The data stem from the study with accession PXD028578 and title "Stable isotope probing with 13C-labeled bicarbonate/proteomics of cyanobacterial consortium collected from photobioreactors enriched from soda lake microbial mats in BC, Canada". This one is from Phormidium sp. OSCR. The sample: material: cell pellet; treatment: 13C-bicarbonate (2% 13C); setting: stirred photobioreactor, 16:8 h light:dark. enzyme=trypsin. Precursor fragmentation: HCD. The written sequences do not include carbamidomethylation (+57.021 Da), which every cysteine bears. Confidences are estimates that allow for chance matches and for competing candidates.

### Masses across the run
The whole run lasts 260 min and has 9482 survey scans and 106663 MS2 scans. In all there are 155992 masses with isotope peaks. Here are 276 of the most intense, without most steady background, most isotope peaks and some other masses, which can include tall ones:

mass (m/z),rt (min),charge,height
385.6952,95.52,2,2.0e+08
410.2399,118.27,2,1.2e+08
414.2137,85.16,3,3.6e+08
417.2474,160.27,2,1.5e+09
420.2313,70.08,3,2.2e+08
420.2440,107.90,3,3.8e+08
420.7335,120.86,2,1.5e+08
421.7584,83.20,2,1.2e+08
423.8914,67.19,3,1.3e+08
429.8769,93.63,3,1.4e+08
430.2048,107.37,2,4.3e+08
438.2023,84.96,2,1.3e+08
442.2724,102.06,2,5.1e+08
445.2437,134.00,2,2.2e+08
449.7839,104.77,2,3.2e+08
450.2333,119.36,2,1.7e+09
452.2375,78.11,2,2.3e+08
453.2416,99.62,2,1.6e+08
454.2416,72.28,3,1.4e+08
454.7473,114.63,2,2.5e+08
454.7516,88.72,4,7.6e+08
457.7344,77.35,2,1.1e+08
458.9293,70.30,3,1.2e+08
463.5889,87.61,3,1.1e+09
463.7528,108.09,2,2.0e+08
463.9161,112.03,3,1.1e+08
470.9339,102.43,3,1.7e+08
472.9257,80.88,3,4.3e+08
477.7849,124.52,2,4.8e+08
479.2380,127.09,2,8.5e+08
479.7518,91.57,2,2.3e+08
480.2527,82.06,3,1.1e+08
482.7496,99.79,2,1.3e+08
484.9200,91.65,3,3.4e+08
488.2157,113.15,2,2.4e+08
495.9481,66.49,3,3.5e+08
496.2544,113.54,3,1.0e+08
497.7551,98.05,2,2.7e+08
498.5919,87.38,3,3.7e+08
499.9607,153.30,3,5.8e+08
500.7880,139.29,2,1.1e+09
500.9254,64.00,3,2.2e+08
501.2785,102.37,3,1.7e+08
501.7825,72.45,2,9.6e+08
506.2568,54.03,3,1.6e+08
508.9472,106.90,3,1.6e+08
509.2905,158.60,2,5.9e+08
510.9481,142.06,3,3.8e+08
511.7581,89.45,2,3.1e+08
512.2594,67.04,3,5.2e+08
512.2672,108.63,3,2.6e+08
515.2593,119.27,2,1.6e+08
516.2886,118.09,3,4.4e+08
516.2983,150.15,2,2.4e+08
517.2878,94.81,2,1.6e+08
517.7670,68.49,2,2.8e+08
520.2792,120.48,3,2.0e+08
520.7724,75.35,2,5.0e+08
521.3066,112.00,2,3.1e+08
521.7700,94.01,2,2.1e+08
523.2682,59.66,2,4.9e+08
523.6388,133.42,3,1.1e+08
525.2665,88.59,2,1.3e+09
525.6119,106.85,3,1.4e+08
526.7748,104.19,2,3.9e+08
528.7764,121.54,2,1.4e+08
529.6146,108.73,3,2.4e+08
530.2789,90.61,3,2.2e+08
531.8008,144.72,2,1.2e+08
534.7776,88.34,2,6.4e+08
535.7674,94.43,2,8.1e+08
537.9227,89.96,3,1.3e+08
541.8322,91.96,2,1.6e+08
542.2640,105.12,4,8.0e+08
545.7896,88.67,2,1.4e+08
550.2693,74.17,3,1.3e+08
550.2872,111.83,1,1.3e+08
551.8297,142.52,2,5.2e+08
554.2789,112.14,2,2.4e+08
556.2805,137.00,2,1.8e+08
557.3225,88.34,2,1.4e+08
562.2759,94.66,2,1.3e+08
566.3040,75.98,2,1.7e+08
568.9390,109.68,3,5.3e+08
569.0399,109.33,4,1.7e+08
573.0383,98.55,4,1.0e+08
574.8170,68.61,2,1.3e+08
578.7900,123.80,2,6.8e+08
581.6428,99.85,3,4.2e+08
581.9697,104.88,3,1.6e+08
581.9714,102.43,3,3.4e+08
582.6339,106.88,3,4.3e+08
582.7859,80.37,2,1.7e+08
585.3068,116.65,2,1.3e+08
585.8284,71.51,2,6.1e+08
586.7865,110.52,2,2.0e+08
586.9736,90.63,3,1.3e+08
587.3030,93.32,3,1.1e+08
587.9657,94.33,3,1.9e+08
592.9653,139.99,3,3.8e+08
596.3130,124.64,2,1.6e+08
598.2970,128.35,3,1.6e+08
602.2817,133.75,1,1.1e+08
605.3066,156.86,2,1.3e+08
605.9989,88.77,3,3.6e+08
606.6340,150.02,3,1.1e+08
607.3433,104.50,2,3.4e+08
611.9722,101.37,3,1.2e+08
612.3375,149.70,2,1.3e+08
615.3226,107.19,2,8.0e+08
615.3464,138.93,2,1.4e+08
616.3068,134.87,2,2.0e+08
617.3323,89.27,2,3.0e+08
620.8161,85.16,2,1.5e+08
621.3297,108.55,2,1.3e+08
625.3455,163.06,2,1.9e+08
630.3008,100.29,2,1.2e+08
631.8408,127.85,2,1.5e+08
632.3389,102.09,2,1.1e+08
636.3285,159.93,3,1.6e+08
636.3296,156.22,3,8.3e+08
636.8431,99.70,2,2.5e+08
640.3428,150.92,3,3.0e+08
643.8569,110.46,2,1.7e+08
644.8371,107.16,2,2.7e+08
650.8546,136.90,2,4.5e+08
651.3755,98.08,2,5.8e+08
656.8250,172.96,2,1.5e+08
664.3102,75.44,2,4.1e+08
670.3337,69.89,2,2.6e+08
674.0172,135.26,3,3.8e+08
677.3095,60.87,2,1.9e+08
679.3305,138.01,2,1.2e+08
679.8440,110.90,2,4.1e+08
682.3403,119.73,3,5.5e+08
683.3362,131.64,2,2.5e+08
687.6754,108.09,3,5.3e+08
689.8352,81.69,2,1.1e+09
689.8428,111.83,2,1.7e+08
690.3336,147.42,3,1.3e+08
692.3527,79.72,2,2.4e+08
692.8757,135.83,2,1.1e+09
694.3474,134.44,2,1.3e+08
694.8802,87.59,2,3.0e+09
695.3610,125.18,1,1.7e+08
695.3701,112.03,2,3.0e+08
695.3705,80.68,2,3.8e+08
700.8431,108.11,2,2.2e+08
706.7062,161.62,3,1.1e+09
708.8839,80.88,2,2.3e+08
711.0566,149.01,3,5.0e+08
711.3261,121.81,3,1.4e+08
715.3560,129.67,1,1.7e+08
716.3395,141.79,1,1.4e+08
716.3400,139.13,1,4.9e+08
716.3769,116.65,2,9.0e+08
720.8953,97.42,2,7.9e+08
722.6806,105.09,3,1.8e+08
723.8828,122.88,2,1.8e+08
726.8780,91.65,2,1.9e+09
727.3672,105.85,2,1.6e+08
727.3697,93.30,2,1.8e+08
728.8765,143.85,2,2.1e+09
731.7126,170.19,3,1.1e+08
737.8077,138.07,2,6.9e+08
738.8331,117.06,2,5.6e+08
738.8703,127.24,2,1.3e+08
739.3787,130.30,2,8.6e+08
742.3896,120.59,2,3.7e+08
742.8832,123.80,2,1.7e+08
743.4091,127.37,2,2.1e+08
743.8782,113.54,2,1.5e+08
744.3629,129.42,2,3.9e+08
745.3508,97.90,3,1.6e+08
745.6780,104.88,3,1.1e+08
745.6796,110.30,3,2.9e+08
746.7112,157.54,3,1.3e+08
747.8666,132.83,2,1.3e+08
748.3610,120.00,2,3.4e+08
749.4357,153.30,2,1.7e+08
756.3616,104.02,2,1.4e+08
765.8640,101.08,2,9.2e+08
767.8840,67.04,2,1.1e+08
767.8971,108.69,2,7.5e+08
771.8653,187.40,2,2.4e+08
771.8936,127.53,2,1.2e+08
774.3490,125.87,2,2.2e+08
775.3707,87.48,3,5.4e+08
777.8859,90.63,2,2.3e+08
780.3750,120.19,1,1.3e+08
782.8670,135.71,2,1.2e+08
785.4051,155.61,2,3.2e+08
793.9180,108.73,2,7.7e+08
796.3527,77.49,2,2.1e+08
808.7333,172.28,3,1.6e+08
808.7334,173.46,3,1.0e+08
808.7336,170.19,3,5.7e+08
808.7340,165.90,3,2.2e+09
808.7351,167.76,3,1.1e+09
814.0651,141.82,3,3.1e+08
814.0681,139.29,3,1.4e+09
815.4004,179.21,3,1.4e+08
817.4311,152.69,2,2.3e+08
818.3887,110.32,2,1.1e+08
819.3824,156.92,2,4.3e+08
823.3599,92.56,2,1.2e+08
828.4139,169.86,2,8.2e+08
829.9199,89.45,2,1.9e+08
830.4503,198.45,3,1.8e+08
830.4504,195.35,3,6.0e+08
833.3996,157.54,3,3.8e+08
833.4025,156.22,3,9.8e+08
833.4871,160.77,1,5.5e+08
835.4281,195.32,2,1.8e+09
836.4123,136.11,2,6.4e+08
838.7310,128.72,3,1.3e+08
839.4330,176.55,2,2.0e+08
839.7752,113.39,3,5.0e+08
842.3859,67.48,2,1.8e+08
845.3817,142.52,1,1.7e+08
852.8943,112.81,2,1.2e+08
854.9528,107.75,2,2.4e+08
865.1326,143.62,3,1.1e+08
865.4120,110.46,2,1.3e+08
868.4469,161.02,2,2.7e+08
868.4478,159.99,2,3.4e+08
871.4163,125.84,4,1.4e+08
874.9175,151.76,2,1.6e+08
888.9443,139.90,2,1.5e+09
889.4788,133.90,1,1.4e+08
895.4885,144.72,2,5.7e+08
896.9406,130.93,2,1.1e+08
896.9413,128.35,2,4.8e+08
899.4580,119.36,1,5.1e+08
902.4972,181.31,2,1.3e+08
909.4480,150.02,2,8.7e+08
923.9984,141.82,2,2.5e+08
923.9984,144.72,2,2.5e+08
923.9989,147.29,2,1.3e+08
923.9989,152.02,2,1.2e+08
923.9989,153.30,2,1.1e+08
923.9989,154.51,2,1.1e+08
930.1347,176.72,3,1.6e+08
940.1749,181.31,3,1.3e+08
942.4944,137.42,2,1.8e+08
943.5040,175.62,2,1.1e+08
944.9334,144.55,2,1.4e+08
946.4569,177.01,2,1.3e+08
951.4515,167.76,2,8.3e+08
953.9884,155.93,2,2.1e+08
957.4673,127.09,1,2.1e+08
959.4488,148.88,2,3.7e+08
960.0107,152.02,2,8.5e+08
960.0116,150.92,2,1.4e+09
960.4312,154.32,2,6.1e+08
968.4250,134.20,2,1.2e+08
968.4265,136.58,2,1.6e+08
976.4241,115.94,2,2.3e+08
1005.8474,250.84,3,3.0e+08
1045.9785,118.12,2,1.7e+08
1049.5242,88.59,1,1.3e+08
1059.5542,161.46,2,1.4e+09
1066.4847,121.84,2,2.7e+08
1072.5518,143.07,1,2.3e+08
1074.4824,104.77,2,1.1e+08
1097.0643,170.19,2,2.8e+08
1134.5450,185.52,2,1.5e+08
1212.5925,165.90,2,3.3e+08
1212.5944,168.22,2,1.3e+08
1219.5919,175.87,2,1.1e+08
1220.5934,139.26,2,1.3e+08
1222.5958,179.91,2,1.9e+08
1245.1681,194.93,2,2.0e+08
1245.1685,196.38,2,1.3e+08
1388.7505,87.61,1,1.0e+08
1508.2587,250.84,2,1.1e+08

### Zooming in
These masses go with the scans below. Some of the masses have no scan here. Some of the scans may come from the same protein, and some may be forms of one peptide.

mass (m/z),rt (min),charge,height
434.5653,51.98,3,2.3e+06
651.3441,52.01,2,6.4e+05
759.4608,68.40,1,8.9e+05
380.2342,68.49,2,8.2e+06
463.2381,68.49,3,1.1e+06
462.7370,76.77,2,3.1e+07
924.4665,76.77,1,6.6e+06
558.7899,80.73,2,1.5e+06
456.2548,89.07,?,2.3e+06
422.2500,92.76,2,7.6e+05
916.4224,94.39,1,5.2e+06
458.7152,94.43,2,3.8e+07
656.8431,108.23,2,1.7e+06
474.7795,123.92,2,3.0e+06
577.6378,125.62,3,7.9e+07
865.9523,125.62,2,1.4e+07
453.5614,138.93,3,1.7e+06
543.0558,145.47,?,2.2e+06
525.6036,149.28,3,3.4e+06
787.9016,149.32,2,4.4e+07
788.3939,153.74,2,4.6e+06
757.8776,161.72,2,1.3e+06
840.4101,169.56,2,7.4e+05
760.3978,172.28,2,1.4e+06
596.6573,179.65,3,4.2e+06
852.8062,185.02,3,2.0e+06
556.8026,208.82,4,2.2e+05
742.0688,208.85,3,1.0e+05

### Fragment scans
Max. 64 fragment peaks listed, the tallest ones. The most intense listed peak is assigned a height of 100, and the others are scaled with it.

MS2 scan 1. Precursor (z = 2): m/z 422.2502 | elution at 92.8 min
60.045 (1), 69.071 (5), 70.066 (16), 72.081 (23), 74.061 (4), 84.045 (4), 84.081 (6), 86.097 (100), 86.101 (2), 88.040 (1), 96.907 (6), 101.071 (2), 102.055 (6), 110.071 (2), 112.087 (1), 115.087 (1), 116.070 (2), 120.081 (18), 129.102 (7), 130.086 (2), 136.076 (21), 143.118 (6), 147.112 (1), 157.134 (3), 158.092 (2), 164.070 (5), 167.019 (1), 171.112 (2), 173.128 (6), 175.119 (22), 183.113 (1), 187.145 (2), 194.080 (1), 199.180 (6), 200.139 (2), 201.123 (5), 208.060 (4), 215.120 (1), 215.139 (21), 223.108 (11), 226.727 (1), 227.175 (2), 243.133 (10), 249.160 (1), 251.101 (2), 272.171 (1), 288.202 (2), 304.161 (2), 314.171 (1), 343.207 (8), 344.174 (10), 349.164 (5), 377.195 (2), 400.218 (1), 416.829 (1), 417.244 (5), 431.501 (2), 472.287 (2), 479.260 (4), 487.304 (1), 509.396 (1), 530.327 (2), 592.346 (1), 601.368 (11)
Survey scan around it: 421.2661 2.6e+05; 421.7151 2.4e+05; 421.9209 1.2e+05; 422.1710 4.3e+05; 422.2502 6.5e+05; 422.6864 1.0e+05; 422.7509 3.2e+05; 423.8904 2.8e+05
Hits:
1. EIALLER - 0.45
2. ELALLER - 0.45
Mass alone cannot separate the I and L versions.
Peak labels for the leading candidate: 175.12 y_1; 304.16 y_2; 417.24 y_3; 530.33 y_4; 601.37 y_5; 243.13 b_2; 314.17 b_3; 158.09 y_1-NH3; 400.22 y_3-NH3; 102.06 a_1; 215.14 a_2; 199.18 LL-CO internal; 227.18 LL internal; 84.05 imm(E-H2O); 86.10 imm(L/I); 112.09 imm(R-NH3)

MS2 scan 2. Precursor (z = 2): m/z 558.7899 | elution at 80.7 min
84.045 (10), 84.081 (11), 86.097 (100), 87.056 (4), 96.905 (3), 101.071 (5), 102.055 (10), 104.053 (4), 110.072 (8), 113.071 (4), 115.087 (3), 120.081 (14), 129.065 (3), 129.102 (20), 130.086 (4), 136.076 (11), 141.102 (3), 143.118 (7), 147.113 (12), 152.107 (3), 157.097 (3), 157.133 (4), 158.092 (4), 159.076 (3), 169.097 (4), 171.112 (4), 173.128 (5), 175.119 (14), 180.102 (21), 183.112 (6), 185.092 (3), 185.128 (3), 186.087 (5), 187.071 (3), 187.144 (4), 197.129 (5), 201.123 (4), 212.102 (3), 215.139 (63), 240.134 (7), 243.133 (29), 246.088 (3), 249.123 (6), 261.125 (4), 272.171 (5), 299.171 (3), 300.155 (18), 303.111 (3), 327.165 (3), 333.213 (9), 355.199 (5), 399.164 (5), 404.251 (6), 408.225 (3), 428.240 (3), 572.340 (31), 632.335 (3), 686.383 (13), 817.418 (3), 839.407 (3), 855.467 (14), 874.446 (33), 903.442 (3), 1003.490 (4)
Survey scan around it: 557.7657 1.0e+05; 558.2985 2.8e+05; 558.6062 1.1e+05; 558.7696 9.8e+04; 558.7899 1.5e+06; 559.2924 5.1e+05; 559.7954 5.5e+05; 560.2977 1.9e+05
Hits:
1. LEGMNPAASVK - 0.99
Peak labels: 147.11 y_1; 333.21 y_3; 404.25 y_4; 572.34 y_6; 686.38 y_7; 817.42 y_8; 874.45 y_9; 1003.49 y_10; 243.13 b_2; 300.16 b_3; 129.10 y_1-H2O; 130.09 y_1-NH3; 215.14 a_2; 141.10 PA-CO internal; 159.08 AS internal; 169.10 PA internal; 187.07 EG internal; 212.10 NP internal; 240.13 PAA internal; 303.11 GMN internal; 327.17 PAAS internal; 84.05 imm(E-H2O); 84.08 imm(K-NH3); 86.10 imm(L/I); 87.06 imm(N); 102.06 imm(E); 104.05 imm(M)

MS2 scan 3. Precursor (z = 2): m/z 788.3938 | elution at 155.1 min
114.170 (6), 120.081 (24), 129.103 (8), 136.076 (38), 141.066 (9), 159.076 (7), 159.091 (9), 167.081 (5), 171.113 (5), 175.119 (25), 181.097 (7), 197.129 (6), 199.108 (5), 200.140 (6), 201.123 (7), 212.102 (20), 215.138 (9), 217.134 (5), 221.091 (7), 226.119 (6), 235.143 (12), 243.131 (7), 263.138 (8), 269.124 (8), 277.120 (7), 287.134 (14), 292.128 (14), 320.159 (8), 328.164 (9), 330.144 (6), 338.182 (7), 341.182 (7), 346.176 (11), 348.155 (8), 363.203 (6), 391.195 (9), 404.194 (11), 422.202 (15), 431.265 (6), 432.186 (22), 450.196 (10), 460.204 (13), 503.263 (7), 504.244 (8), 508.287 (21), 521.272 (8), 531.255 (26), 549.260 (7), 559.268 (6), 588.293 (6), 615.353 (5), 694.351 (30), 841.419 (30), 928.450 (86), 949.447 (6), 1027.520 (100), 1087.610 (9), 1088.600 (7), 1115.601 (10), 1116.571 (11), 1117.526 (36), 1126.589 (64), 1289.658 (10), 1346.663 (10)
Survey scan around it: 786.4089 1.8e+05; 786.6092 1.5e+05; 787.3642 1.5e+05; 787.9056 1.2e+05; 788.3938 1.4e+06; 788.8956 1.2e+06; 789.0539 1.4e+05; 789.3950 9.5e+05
Hits:
1. FPTLPAAN[Deamidated]FPNTER - 0.35
2. FPTLPAANFPN[Deamidated]TER - 0.25
These differ only in where the modification sits.
Peak labels for the leading candidate: 175.12 y_1; 1117.53 y_10; 559.27 y_10(2+); 346.18 b_3; 287.13 y_2-NH3; 328.16 b_3-H2O; 217.13 a_2; 120.08 imm(F)

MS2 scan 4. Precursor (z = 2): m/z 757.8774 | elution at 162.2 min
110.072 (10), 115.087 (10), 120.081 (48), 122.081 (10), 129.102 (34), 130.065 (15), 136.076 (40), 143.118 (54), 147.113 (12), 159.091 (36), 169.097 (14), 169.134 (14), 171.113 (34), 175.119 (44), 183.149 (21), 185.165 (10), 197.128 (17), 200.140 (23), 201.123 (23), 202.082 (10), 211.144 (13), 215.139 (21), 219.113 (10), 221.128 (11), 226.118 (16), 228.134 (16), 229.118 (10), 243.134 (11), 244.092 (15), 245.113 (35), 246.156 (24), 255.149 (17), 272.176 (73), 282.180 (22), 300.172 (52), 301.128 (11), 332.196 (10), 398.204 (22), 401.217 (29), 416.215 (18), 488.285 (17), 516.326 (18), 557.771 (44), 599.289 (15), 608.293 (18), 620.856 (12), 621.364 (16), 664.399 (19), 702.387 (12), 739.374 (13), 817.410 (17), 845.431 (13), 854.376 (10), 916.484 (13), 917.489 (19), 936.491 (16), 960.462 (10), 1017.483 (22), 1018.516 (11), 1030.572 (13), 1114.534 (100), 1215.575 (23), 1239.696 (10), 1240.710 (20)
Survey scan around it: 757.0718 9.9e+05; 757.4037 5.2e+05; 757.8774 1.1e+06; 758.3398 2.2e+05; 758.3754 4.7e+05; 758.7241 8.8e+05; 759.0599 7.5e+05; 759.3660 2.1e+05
Hits:
1. WLTPGDELDLEAR - 0.99
Peak labels: 175.12 y_1; 246.16 y_2; 488.29 y_4; 845.43 y_7; 960.46 y_8; 1017.48 y_9; 1114.53 y_10; 557.77 y_10(2+); 1215.58 y_11; 608.29 y_11(2+); 300.17 b_2; 401.22 b_3; 599.29 y_11-H2O(2+); 272.18 a_2; 159.09 imm(W)

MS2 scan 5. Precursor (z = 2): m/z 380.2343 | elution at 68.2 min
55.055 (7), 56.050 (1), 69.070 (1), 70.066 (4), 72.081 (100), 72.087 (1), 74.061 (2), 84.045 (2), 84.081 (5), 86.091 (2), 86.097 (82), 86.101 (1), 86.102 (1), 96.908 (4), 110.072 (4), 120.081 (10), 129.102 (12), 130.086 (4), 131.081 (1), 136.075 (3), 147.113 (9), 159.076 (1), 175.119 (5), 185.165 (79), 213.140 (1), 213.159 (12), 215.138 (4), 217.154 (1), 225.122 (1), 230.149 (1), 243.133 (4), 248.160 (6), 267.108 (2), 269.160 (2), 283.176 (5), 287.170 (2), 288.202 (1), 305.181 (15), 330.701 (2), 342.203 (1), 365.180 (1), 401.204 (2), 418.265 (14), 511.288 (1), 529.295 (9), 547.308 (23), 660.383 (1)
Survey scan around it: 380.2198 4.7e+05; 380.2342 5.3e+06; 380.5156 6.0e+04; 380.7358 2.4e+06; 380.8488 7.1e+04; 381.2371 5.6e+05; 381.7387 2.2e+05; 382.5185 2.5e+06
Hits:
1. VIELGTK - 0.99
Peak labels: 147.11 y_1; 248.16 y_2; 305.18 y_3; 418.27 y_4; 547.31 y_5; 330.70 y_6(2+); 213.16 b_2; 342.20 b_3; 129.10 y_1-H2O; 130.09 y_1-NH3; 230.15 y_2-H2O; 287.17 y_3-H2O; 529.30 y_5-H2O; 185.17 a_2; 131.08 GT-CO internal; 159.08 GT internal; 215.14 IE-CO internal; 225.12 IE-H2O internal; 243.13 IE internal; 401.20 ELGT internal; 72.08 imm(V); 74.06 imm(T); 84.05 imm(E-H2O); 84.08 imm(K-NH3); 86.10 imm(L/I)

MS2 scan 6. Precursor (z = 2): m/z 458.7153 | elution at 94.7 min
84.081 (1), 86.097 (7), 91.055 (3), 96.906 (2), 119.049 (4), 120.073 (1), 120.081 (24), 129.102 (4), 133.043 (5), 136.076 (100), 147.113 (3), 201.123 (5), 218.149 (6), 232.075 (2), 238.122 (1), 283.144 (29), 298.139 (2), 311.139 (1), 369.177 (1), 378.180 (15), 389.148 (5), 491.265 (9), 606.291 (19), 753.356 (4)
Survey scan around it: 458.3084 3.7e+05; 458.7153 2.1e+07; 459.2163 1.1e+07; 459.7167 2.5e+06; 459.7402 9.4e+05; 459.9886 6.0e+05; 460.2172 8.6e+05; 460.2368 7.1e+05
Hits:
1. YFDICAK - 0.99
Peak labels: 147.11 y_1; 218.15 y_2; 378.18 y_3; 491.27 y_4; 606.29 y_5; 753.36 y_6; 311.14 b_2; 129.10 y_1-H2O; 201.12 y_2-NH3; 283.14 a_2; 232.08 CA internal; 389.15 DIC internal; 84.08 imm(K-NH3); 86.10 imm(L/I); 120.08 imm(F); 133.04 imm(C(cam)); 136.08 imm(Y)

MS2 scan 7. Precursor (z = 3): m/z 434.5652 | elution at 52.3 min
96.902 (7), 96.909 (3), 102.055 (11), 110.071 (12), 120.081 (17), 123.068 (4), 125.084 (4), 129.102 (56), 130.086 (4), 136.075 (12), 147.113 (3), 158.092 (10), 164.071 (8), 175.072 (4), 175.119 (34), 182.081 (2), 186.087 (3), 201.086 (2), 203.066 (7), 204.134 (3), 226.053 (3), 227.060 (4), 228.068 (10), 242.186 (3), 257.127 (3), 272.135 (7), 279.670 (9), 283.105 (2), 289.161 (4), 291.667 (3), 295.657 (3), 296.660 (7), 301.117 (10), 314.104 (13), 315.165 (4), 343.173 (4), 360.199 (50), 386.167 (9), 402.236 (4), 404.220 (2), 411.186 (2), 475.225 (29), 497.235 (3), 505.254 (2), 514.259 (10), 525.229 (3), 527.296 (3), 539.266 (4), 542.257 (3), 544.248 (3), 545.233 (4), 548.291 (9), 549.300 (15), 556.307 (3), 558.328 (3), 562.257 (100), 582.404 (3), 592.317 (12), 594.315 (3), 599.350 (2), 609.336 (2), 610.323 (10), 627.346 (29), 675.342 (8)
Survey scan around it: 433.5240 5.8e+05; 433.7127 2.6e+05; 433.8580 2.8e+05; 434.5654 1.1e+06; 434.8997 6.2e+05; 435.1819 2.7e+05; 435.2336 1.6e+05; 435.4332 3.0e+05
Hits:
1. IKAENALSDANR - 0.95
Peak labels: 175.12 y_1; 289.16 y_2; 360.20 y_3; 475.23 y_4; 562.26 y_5; 675.34 y_6; 242.19 b_2; 556.31 b_5; 627.35 b_6; 158.09 y_1-NH3; 272.14 y_2-NH3; 343.17 y_3-NH3; 544.25 y_5-H2O; 545.23 y_5-NH3; 609.34 b_6-H2O; 610.32 b_6-NH3; 599.35 a_6; 175.07 SD-CO internal; 186.09 NA internal; 201.09 AE internal; 203.07 SD internal; 386.17 AENA internal; 102.06 imm(E)

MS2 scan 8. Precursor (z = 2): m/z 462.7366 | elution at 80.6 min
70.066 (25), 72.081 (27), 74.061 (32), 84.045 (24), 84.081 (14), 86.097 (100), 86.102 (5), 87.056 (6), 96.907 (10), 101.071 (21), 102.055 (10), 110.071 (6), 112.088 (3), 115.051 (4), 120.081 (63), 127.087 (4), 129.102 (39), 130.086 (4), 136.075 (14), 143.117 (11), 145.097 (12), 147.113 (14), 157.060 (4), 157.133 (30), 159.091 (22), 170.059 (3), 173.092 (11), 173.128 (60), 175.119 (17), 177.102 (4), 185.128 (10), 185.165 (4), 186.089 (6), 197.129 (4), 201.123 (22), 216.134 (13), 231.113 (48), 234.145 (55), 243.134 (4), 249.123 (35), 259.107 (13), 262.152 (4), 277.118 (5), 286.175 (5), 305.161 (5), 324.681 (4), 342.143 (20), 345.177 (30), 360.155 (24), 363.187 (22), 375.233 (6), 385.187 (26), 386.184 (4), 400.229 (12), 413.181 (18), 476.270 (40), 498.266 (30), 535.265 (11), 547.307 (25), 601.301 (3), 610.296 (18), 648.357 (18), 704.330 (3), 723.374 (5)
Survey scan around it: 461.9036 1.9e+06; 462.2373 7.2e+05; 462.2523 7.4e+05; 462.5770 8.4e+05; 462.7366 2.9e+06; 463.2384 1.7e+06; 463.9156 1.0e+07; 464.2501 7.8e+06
Hits:
1. EFTALESK - 0.95
Peak labels: 147.11 y_1; 234.15 y_2; 363.19 y_3; 476.27 y_4; 547.31 y_5; 648.36 y_6; 324.68 y_6(2+); 277.12 b_2; 129.10 y_1-H2O; 130.09 y_1-NH3; 216.13 y_2-H2O; 345.18 y_3-H2O; 259.11 b_2-H2O; 360.16 b_3-H2O; 102.06 a_1; 249.12 a_2; 145.10 TA-CO internal; 157.13 AL-CO internal; 173.09 TA internal; 185.13 AL internal; 243.13 LE internal; 286.18 TAL internal; 74.06 imm(T); 84.05 imm(E-H2O); 84.08 imm(K-NH3); 86.10 imm(L/I); 120.08 imm(F)

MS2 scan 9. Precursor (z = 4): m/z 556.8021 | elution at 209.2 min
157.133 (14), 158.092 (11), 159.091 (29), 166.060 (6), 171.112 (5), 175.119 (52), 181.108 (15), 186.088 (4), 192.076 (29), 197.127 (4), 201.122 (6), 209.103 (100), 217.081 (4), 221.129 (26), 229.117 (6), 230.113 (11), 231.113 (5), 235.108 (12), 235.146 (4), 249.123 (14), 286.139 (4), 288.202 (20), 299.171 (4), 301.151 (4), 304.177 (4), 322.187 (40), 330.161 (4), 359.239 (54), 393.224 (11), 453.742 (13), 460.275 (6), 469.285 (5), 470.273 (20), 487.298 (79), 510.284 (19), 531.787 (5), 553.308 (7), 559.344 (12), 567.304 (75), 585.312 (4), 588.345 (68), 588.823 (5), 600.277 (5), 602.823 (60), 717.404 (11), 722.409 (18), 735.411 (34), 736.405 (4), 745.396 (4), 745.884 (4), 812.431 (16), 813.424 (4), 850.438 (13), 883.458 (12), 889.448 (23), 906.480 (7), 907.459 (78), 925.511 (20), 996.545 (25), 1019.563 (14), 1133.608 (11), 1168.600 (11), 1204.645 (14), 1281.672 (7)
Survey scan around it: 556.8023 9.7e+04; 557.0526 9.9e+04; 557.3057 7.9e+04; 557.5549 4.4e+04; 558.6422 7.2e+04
Hits:
1. AHLAIRDELNAIGDFTQAIR - 0.99
Peak labels: 175.12 y_1; 288.20 y_2; 359.24 y_3; 487.30 y_4; 588.35 y_5; 735.41 y_6; 850.44 y_7; 907.46 y_8; 209.10 b_2; 322.19 b_3; 393.22 b_4; 906.48 b_8; 453.74 b_8(2+); 1019.56 b_9; 510.28 b_9(2+); 1133.61 b_10; 567.30 b_10(2+); 1204.65 b_11; 602.82 b_11(2+); 745.40 b_14(2+); 158.09 y_1-NH3; 469.29 y_4-H2O; 470.27 y_4-NH3; 717.40 y_6-H2O; 304.18 b_3-H2O; 889.45 b_8-NH3; 181.11 a_2; 171.11 IG internal; 186.09 NA internal; 221.13 FT-CO internal; 230.11 TQ internal; 231.11 FT-H2O internal; 249.12 FT internal; 286.14 IGD internal; 299.17 LNA internal; 301.15 TQA internal

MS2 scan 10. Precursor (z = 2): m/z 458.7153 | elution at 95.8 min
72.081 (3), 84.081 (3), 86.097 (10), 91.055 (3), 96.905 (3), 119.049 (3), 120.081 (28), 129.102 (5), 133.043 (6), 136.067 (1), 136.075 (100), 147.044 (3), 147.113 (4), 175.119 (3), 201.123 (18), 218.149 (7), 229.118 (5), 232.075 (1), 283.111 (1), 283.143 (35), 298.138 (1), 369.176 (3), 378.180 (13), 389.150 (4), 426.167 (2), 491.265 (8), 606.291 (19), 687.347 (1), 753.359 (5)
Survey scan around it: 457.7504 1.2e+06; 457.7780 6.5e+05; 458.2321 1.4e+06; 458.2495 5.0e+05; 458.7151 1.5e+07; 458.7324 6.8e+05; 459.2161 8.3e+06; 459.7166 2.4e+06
The same precursor as scan 6. Shared peaks include that scan's y_1, y_2, y_3, y_4, y_5 and y_6.
Hits:
1. YFDICAK - 0.99
Peak labels: 147.11 y_1; 218.15 y_2; 378.18 y_3; 491.27 y_4; 606.29 y_5; 753.36 y_6; 426.17 b_3; 129.10 y_1-H2O; 201.12 y_2-NH3; 283.14 a_2; 229.12 DI internal; 232.08 CA internal; 389.15 DIC internal; 84.08 imm(K-NH3); 86.10 imm(L/I); 120.08 imm(F); 133.04 imm(C(cam)); 136.08 imm(Y)

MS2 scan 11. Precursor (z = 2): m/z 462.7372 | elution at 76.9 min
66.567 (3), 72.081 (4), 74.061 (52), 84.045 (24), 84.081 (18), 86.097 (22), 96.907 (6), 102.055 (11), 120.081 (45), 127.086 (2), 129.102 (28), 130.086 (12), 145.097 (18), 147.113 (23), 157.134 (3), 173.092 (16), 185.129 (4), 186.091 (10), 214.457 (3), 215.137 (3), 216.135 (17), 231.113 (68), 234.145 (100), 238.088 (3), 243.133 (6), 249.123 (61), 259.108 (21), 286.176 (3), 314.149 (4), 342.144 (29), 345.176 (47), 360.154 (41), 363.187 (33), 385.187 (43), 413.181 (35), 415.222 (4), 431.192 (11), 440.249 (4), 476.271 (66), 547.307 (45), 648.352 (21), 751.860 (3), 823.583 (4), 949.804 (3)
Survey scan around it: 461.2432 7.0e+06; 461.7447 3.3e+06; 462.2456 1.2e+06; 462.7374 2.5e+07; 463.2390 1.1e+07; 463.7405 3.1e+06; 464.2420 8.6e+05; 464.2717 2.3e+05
Same precursor as scan 8, but 4 min earlier. The peaks in common include that scan's y_1, y_2, y_3, y_4, y_5 and y_6.
Hits:
1. EFTALESK - 0.99
Peak labels: 147.11 y_1; 234.15 y_2; 363.19 y_3; 476.27 y_4; 547.31 y_5; 648.35 y_6; 129.10 y_1-H2O; 130.09 y_1-NH3; 216.14 y_2-H2O; 345.18 y_3-H2O; 259.11 b_2-H2O; 360.15 b_3-H2O; 431.19 b_4-H2O; 102.06 a_1; 249.12 a_2; 145.10 TA-CO internal; 157.13 AL-CO internal; 173.09 TA internal; 185.13 AL internal; 215.14 LE-CO internal; 243.13 LE internal; 286.18 TAL internal; 74.06 imm(T); 84.05 imm(E-H2O); 84.08 imm(K-NH3); 86.10 imm(L/I); 120.08 imm(F)

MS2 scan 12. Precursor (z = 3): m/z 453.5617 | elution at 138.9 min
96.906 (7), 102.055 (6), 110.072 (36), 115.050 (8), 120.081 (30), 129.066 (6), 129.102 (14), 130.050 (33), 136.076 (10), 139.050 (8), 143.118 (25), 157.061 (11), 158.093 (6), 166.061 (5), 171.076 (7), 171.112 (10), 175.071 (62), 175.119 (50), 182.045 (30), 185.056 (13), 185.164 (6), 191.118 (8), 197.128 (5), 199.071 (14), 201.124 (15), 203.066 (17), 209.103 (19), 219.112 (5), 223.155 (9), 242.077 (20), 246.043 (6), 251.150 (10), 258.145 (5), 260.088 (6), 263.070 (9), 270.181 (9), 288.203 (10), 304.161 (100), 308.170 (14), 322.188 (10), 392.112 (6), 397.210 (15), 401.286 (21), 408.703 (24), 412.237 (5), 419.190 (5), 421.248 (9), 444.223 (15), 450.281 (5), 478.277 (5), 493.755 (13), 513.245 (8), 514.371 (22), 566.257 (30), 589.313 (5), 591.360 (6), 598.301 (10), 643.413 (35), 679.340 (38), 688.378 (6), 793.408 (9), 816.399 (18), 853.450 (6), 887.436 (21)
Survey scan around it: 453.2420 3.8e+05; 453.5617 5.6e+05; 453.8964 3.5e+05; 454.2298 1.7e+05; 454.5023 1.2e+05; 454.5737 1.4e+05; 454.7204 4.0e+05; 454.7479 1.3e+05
Hits:
1. DSGLVAHIFDER - 0.99
Peak labels: 175.12 y_1; 304.16 y_2; 419.19 y_3; 566.26 y_4; 679.34 y_5; 816.40 y_6; 408.70 y_6(2+); 887.44 y_7; 444.22 y_7(2+); 493.76 y_8(2+); 203.07 b_2; 260.09 b_3; 397.21 b_8(2+); 158.09 y_1-NH3; 185.06 b_2-H2O; 242.08 b_3-H2O; 175.07 a_2; 143.12 GL-CO internal; 171.11 GL internal; 209.10 AH internal; 223.16 HI-CO internal; 251.15 HI internal; 258.15 SGL internal; 270.18 GLV internal; 308.17 VAH internal; 322.19 AHI internal; 513.25 HIFD internal; 102.06 imm(E); 110.07 imm(H); 120.08 imm(F)

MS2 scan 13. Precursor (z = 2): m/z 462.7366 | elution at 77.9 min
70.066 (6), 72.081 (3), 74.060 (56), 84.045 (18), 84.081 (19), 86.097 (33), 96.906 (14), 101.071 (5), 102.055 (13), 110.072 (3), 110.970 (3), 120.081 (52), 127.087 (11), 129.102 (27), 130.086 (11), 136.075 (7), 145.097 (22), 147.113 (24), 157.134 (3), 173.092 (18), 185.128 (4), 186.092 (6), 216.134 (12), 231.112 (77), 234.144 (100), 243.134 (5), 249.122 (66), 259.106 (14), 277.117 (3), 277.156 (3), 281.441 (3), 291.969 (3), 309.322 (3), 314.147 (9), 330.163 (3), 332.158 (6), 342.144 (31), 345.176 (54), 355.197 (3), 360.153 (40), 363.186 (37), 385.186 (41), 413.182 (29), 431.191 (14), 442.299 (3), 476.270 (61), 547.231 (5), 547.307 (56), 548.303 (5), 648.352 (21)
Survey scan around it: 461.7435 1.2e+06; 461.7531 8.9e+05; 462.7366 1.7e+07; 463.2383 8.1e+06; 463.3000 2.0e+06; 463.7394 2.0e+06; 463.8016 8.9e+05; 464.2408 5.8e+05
Same precursor as scan 8, but 3 min earlier. Shared peaks include that scan's b_2, y_1, y_2, y_3, y_4, y_5 and y_6.
Hits:
1. EFTALESK - 0.98
Peak labels: 147.11 y_1; 234.14 y_2; 363.19 y_3; 476.27 y_4; 547.31 y_5; 648.35 y_6; 277.12 b_2; 129.10 y_1-H2O; 130.09 y_1-NH3; 216.13 y_2-H2O; 345.18 y_3-H2O; 259.11 b_2-H2O; 360.15 b_3-H2O; 431.19 b_4-H2O; 102.06 a_1; 249.12 a_2; 145.10 TA-CO internal; 157.13 AL-CO internal; 173.09 TA internal; 185.13 AL internal; 243.13 LE internal; 330.16 LES internal; 74.06 imm(T); 84.05 imm(E-H2O); 84.08 imm(K-NH3); 86.10 imm(L/I); 120.08 imm(F)

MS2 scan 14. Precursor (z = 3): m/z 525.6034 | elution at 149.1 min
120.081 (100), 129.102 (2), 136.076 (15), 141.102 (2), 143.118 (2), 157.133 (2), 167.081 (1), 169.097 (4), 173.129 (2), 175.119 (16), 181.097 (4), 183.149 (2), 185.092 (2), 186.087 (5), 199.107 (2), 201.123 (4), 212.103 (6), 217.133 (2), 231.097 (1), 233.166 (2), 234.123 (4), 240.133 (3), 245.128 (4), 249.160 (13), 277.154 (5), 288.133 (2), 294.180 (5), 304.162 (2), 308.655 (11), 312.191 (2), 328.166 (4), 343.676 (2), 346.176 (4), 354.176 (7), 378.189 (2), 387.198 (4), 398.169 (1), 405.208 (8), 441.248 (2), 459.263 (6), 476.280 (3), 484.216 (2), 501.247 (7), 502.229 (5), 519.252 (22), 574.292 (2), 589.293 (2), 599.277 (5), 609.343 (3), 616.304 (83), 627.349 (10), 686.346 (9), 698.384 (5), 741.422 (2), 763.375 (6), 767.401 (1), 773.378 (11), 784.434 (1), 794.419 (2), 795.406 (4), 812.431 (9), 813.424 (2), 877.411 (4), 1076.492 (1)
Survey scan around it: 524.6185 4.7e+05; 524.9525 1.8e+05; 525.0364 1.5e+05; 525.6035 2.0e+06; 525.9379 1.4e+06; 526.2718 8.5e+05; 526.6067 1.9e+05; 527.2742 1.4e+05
Hits:
1. FPTLPAANFPNTER - 0.99
Peak labels: 175.12 y_1; 304.16 y_2; 405.21 y_3; 519.25 y_4; 616.30 y_5; 308.66 y_5(2+); 763.38 y_6; 877.41 y_7; 245.13 b_2; 346.18 b_3; 459.26 b_4; 627.35 b_6; 698.38 b_7; 812.43 b_8; 387.20 y_3-H2O; 501.25 y_4-H2O; 502.23 y_4-NH3; 599.28 y_5-NH3; 328.17 b_3-H2O; 441.25 b_4-H2O; 609.34 b_6-H2O; 794.42 b_8-H2O; 795.41 b_8-NH3; 217.13 a_2; 784.43 a_8; 141.10 PA-CO internal; 169.10 PA internal; 181.10 PT-H2O internal; 186.09 AN internal; 199.11 PT internal; 212.10 PN internal; 231.10 TE internal; 240.13 PAA internal; 294.18 PTL-H2O internal; 312.19 PTL internal; 354.18 PAAN internal; 120.08 imm(F)

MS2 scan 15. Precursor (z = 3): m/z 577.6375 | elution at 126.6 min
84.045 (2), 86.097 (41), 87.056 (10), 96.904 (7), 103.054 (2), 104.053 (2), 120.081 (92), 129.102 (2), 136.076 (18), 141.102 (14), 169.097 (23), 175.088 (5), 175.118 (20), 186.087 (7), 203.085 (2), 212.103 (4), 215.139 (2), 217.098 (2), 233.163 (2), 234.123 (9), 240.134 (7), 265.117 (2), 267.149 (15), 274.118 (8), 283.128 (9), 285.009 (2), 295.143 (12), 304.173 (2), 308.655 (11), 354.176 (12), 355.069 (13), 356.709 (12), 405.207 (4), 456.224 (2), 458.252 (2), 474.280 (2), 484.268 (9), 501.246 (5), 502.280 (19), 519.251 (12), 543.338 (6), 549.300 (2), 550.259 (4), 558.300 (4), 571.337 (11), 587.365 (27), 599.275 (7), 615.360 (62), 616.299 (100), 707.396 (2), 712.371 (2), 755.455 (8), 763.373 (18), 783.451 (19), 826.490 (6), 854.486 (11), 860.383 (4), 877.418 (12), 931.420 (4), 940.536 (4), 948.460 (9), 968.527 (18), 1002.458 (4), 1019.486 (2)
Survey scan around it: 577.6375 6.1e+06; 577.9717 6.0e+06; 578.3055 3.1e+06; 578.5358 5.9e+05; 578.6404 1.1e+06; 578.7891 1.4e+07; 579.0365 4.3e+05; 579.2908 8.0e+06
Relative to scan 14, this peptide measures about 156.10 Da heavier. The peaks in common include scan 14's y_1, y_3, y_4, y_5, y_5(2+), y_6 and y_7. Moved by the same mass: scan 14's b_3 to 502.28 (b_4 here), b_4 to 615.36 (b_5 here), b_6 to 783.45 (b_7 here), b_7 to 854.49 (b_8 here), b_8 to 968.53 (b_9 here).
Hits:
1. RFPTLPAANFPNTER - 0.99
Peak labels: 175.12 y_1; 405.21 y_3; 519.25 y_4; 616.30 y_5; 308.66 y_5(2+); 763.37 y_6; 877.42 y_7; 948.46 y_8; 1019.49 y_9; 304.17 b_2; 502.28 b_4; 615.36 b_5; 356.71 b_6(2+); 783.45 b_7; 854.49 b_8; 968.53 b_9; 558.30 b_10(2+); 501.25 y_4-H2O; 599.28 y_5-NH3; 860.38 y_7-NH3; 931.42 y_8-NH3; 1002.46 y_9-NH3; 550.26 y_10-NH3(2+); 484.27 b_4-H2O; 549.30 b_10-H2O(2+); 474.28 a_4; 587.37 a_5; 755.46 a_7; 826.49 a_8; 940.54 a_9; 141.10 PA-CO internal; 169.10 PA internal; 186.09 AN internal; 212.10 PN internal; 215.14 TL internal; 240.13 PAA internal; 354.18 PAAN internal; 84.05 imm(E-H2O); 86.10 imm(L/I); 87.06 imm(N); 120.08 imm(F)

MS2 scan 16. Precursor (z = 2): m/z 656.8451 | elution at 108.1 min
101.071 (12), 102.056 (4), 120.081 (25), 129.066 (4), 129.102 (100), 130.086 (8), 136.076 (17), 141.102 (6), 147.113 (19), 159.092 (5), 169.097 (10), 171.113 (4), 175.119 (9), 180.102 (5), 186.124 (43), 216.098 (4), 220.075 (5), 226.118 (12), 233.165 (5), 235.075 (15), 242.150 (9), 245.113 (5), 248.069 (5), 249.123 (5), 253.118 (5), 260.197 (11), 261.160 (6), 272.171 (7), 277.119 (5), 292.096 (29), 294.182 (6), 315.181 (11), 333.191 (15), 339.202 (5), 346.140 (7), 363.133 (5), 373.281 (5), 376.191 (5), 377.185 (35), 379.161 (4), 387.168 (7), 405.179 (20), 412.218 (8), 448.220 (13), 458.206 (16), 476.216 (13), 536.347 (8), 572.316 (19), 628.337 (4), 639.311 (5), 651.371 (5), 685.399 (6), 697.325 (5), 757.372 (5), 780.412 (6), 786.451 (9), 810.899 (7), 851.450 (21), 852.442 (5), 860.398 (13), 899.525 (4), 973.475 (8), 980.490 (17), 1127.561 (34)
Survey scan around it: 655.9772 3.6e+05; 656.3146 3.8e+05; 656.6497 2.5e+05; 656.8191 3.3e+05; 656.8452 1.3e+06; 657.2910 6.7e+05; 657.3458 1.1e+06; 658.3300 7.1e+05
Hits:
1. GKFEAEDYLLK - 0.99
Peak labels: 147.11 y_1; 260.20 y_2; 373.28 y_3; 536.35 y_4; 651.37 y_5; 780.41 y_6; 851.45 y_7; 980.49 y_8; 1127.56 y_9; 628.34 y_10(2+); 186.12 b_2; 333.19 b_3; 129.10 y_1-H2O; 130.09 y_1-NH3; 169.10 b_2-NH3; 315.18 b_3-H2O; 102.06 imm(E); 120.08 imm(F); 136.08 imm(Y)

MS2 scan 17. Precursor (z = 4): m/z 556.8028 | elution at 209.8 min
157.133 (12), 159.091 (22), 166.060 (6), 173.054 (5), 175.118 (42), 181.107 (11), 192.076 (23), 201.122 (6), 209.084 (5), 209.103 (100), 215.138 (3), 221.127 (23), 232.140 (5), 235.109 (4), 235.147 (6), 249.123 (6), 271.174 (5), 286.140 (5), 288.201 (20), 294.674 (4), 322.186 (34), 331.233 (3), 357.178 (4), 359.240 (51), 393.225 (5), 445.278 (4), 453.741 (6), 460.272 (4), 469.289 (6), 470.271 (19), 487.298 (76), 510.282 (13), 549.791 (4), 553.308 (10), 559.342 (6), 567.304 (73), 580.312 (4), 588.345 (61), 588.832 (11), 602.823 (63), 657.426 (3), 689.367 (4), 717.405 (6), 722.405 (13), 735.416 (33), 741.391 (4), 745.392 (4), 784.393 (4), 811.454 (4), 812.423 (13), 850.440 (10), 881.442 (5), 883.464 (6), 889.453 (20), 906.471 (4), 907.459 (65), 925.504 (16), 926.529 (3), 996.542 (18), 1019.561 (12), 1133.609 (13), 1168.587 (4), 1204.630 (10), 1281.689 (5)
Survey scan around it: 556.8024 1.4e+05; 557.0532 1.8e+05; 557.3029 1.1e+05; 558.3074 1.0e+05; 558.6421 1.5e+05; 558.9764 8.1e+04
The same precursor as scan 9. Recurring here: scan 9's y_1, y_2, y_3, y_4, y_5, y_6, y_7 and y_8.
Hits:
1. AHLAIRDELNAIGDFTQAIR - 0.99
Peak labels: 175.12 y_1; 288.20 y_2; 359.24 y_3; 487.30 y_4; 588.35 y_5; 294.67 y_5(2+); 735.42 y_6; 850.44 y_7; 907.46 y_8; 209.10 b_2; 322.19 b_3; 393.23 b_4; 906.47 b_8; 453.74 b_8(2+); 1019.56 b_9; 510.28 b_9(2+); 1133.61 b_10; 567.30 b_10(2+); 1204.63 b_11; 602.82 b_11(2+); 745.39 b_14(2+); 271.17 y_2-NH3; 469.29 y_4-H2O; 470.27 y_4-NH3; 717.41 y_6-H2O; 889.45 b_8-NH3; 181.11 a_2; 173.05 GD internal; 221.13 FT-CO internal; 249.12 FT internal; 286.14 IGD internal; 357.18 ELN internal

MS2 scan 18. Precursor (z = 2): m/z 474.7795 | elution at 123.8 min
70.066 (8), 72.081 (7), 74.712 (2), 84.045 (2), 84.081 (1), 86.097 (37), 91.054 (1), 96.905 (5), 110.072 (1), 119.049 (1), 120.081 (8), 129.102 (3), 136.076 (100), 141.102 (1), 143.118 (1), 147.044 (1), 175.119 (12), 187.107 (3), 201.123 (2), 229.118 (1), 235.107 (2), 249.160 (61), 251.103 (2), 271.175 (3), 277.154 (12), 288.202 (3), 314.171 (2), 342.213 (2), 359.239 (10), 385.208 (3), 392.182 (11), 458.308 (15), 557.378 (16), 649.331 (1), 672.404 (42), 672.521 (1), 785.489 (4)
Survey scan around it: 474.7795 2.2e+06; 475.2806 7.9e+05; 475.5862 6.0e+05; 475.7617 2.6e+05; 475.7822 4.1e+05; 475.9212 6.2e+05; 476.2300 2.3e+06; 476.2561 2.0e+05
Hits:
1. YLDVVAIR - 0.99
Peak labels: 175.12 y_1; 288.20 y_2; 359.24 y_3; 458.31 y_4; 557.38 y_5; 672.40 y_6; 785.49 y_7; 277.15 b_2; 392.18 b_3; 271.18 y_2-NH3; 342.21 y_3-NH3; 249.16 a_2; 201.12 LD-CO internal; 229.12 LD internal; 314.17 DVV internal; 385.21 DVVA internal; 72.08 imm(V); 86.10 imm(L/I); 136.08 imm(Y)

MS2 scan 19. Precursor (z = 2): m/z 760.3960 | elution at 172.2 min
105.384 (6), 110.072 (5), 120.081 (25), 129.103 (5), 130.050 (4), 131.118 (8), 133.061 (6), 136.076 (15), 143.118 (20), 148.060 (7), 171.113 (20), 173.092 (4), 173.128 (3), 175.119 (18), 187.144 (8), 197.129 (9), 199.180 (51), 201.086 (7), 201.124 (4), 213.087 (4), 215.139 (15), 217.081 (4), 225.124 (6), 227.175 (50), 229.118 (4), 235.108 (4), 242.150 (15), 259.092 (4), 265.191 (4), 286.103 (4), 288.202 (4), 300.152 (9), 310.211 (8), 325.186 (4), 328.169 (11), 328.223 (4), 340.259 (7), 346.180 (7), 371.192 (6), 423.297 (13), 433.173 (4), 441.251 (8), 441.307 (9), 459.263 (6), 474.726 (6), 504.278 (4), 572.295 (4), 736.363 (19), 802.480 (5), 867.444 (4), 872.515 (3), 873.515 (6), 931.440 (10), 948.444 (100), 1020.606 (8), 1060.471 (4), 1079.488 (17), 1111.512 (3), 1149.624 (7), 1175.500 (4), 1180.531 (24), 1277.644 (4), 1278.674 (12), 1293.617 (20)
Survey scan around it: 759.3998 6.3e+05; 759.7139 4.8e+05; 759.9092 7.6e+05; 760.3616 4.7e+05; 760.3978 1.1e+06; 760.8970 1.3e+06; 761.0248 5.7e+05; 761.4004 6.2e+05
Hits:
1. LILTMPDTMSLER - 0.99
Peak labels: 175.12 y_1; 504.28 y_4; 736.36 y_6; 948.44 y_8; 474.73 y_8(2+); 1079.49 y_9; 1180.53 y_10; 1293.62 y_11; 227.18 b_2; 340.26 b_3; 441.31 b_4; 423.30 b_4-H2O; 199.18 a_2; 173.13 SL-CO internal; 187.14 LT-CO internal; 197.13 LT-H2O internal; 201.12 SL internal; 213.09 PD internal; 215.14 LT internal; 217.08 DT internal; 310.21 ILT-H2O internal; 328.17 LTM-H2O internal; 328.22 ILT internal; 346.18 LTM internal; 459.26 ILTM internal

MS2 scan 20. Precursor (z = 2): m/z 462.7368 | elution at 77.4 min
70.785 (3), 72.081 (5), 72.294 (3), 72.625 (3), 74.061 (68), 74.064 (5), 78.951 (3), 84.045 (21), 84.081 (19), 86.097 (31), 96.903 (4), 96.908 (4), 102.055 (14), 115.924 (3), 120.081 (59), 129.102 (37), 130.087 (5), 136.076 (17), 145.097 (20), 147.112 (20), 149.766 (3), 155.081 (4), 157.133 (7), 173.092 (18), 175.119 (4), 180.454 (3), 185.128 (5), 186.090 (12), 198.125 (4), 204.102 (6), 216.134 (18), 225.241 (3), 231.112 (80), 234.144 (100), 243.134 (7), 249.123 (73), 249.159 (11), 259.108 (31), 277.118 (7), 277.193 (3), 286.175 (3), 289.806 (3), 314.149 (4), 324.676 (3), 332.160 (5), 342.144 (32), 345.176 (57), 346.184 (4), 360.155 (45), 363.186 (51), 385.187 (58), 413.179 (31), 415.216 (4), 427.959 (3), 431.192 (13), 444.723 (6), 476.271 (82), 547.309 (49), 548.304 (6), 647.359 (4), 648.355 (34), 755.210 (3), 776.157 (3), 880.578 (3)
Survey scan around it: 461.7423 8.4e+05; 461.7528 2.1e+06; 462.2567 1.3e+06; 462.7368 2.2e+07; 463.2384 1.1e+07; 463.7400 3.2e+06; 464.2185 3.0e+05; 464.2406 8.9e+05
Same precursor as scan 8, but 3 min earlier. Shared peaks include that scan's b_2, y_1, y_2, y_3, y_4, y_5 and y_6.
Hits:
1. EFTALESK - 0.98
Peak labels: 147.11 y_1; 234.14 y_2; 363.19 y_3; 476.27 y_4; 547.31 y_5; 648.36 y_6; 277.12 b_2; 129.10 y_1-H2O; 130.09 y_1-NH3; 216.13 y_2-H2O; 345.18 y_3-H2O; 259.11 b_2-H2O; 360.16 b_3-H2O; 431.19 b_4-H2O; 102.06 a_1; 249.12 a_2; 145.10 TA-CO internal; 155.08 TA-H2O internal; 157.13 AL-CO internal; 173.09 TA internal; 185.13 AL internal; 243.13 LE internal; 286.18 TAL internal; 415.22 TALE internal; 74.06 imm(T); 84.05 imm(E-H2O); 84.08 imm(K-NH3); 86.10 imm(L/I); 120.08 imm(F)

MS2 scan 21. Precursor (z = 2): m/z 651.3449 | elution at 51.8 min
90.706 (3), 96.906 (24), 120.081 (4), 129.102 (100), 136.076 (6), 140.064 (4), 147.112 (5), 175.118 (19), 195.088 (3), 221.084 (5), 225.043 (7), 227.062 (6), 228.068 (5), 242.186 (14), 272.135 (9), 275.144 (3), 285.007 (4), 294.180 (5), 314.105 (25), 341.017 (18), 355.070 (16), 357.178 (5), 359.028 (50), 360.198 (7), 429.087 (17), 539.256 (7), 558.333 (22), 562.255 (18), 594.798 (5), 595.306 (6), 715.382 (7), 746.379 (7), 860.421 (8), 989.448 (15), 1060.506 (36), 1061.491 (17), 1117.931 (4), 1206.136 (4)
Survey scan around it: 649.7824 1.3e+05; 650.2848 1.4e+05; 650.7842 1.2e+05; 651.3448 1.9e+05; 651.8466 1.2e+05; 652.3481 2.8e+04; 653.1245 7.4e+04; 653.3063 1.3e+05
Same neutral mass as scan 7, in a different charge state and at about the same time. Shared peaks include that scan's b_2, y_1, y_3 and y_5.
Hits:
1. IKAENALSDANR - 0.99
Peak labels: 175.12 y_1; 360.20 y_3; 562.26 y_5; 746.38 y_7; 860.42 y_8; 989.45 y_9; 1060.51 y_10; 594.80 y_11(2+); 242.19 b_2; 272.14 y_2-NH3

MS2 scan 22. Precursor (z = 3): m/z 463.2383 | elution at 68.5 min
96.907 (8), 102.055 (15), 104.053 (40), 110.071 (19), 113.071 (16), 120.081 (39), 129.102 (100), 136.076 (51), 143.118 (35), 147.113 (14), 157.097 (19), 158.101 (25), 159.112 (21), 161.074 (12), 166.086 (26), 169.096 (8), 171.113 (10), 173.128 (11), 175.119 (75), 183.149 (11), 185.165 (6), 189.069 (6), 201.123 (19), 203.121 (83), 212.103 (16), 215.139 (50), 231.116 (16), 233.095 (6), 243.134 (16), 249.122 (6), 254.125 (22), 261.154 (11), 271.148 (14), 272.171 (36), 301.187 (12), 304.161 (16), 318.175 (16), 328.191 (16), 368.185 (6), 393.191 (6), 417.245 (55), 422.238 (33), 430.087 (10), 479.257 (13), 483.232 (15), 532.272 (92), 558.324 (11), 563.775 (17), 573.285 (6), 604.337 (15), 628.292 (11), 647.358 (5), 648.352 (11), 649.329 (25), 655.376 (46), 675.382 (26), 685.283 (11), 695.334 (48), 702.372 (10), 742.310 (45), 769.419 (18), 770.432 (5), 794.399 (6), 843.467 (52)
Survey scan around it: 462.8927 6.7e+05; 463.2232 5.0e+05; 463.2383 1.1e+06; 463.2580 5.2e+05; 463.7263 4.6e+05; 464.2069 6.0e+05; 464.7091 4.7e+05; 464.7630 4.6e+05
Compared with scan 2, the neutral mass is about 271.13 Da heavier. The peaks in common include that scan's b_2. Moved by the same mass: scan 2's y_3 to 604.34 (y_5 here), y_4 to 675.38 (y_6 here), y_6 to 843.47 (y_8 here).
Hits:
1. LEGMNPAASVKDR - 0.99
Peak labels: 175.12 y_1; 604.34 y_5; 675.38 y_6; 843.47 y_8; 422.24 y_8(2+); 479.26 y_9(2+); 573.29 y_11(2+); 243.13 b_2; 215.14 a_2; 102.06 imm(E); 104.05 imm(M)

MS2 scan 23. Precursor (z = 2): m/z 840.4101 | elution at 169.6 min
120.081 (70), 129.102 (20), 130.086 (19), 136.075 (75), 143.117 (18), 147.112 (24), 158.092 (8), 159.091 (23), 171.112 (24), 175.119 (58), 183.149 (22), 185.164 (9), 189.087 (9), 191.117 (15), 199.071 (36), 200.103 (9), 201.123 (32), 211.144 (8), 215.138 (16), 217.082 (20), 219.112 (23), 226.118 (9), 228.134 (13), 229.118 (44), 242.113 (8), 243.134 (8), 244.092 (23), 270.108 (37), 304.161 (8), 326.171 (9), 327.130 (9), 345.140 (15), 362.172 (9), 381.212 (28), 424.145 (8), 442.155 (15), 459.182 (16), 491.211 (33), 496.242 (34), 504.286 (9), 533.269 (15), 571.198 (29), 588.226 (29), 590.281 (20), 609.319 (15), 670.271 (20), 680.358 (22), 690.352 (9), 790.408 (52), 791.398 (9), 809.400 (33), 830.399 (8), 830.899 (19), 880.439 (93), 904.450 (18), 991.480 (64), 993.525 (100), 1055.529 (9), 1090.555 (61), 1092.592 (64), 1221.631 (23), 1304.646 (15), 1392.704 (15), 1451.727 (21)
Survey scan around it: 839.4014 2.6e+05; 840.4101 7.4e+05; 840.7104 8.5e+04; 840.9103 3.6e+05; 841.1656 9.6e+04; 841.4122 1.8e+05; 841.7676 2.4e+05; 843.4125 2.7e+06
Hits:
1. DTAGNEVIAEAIDYAK - 0.99
Peak labels: 147.11 y_1; 381.21 y_3; 496.24 y_4; 609.32 y_5; 680.36 y_6; 809.40 y_7; 880.44 y_8; 993.53 y_9; 1092.59 y_10; 1221.63 y_11; 1392.70 y_13; 217.08 b_2; 345.14 b_4; 459.18 b_5; 588.23 b_6; 129.10 y_1-H2O; 130.09 y_1-NH3; 201.12 y_2-NH3; 791.40 y_7-H2O; 199.07 b_2-H2O; 270.11 b_3-H2O; 327.13 b_4-H2O; 442.16 b_5-NH3; 571.20 b_6-NH3; 670.27 b_7-NH3; 189.09 a_2; 229.12 EV internal; 244.09 NE internal; 136.08 imm(Y)

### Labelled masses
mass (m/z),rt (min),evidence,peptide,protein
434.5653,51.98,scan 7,IKAENALSDANR,-
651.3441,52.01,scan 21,IKAENALSDANR,-
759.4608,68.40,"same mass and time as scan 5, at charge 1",VIELGTK,Phycobiliprotein ApcE (K9VFL6)
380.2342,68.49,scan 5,VIELGTK,Phycobiliprotein ApcE (K9VFL6)
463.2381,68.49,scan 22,LEGMNPAASVKDR,Cysteine synthase (K9VN93)
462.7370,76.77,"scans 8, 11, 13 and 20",EFTALESK,Phycobiliprotein ApcE (K9VFL6)
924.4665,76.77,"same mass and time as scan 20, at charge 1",EFTALESK,Phycobiliprotein ApcE (K9VFL6)
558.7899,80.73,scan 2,LEGMNPAASVK,Cysteine synthase (K9VN93)
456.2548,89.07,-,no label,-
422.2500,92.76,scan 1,EIALLER (I or L uncertain),-
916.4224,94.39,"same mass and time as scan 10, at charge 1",YFDICAK,Phycobiliprotein ApcE (K9VFL6)
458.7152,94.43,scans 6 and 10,YFDICAK,Phycobiliprotein ApcE (K9VFL6)
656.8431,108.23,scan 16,GKFEAEDYLLK,-
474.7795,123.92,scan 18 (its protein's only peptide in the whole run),YLDVVAIR,Ornithine carbamoyltransferase (A0A1U7IXW0) (rests on one peptide)
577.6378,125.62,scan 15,RFPTLPAANFPNTER,Phycobiliprotein ApcE (K9VFL6)
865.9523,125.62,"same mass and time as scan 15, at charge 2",RFPTLPAANFPNTER,Phycobiliprotein ApcE (K9VFL6)
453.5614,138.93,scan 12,DSGLVAHIFDER,-
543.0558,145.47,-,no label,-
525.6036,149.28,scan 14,FPTLPAANFPNTER,Phycobiliprotein ApcE (K9VFL6)
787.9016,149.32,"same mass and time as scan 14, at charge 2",FPTLPAANFPNTER,Phycobiliprotein ApcE (K9VFL6)
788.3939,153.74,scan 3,FPTLPAAN[Deamidated]FPNTER (only a guess),"Phycobiliprotein ApcE (K9VFL6), if the peptide is right"
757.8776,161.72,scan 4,WLTPGDELDLEAR,-
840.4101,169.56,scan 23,DTAGNEVIAEAIDYAK,-
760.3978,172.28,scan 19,LILTMPDTMSLER,Cysteine synthase (K9VN93)
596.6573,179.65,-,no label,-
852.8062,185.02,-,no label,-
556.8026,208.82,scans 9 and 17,AHLAIRDELNAIGDFTQAIR,-
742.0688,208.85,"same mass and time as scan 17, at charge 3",AHLAIRDELNAIGDFTQAIR,-

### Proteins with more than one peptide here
- Scans 2, 19 and 22: 3 peptides of Cysteine synthase (Osc7112_4657, K9VN93, Phormidium nigroviride). These scans cover residues 36-48 and 93-105 of its 326 residues.
- Scans 5, 6, 8, 10, 11, 13, 14, 15 and 20: 5 peptides of Phycobiliprotein ApcE (Osc7112_1820, K9VFL6, Phormidium nigroviride). These scans cover residues 652-658, 786-793, 827-833 and 884-898 of its 924 residues. Scan 3 may belong here too.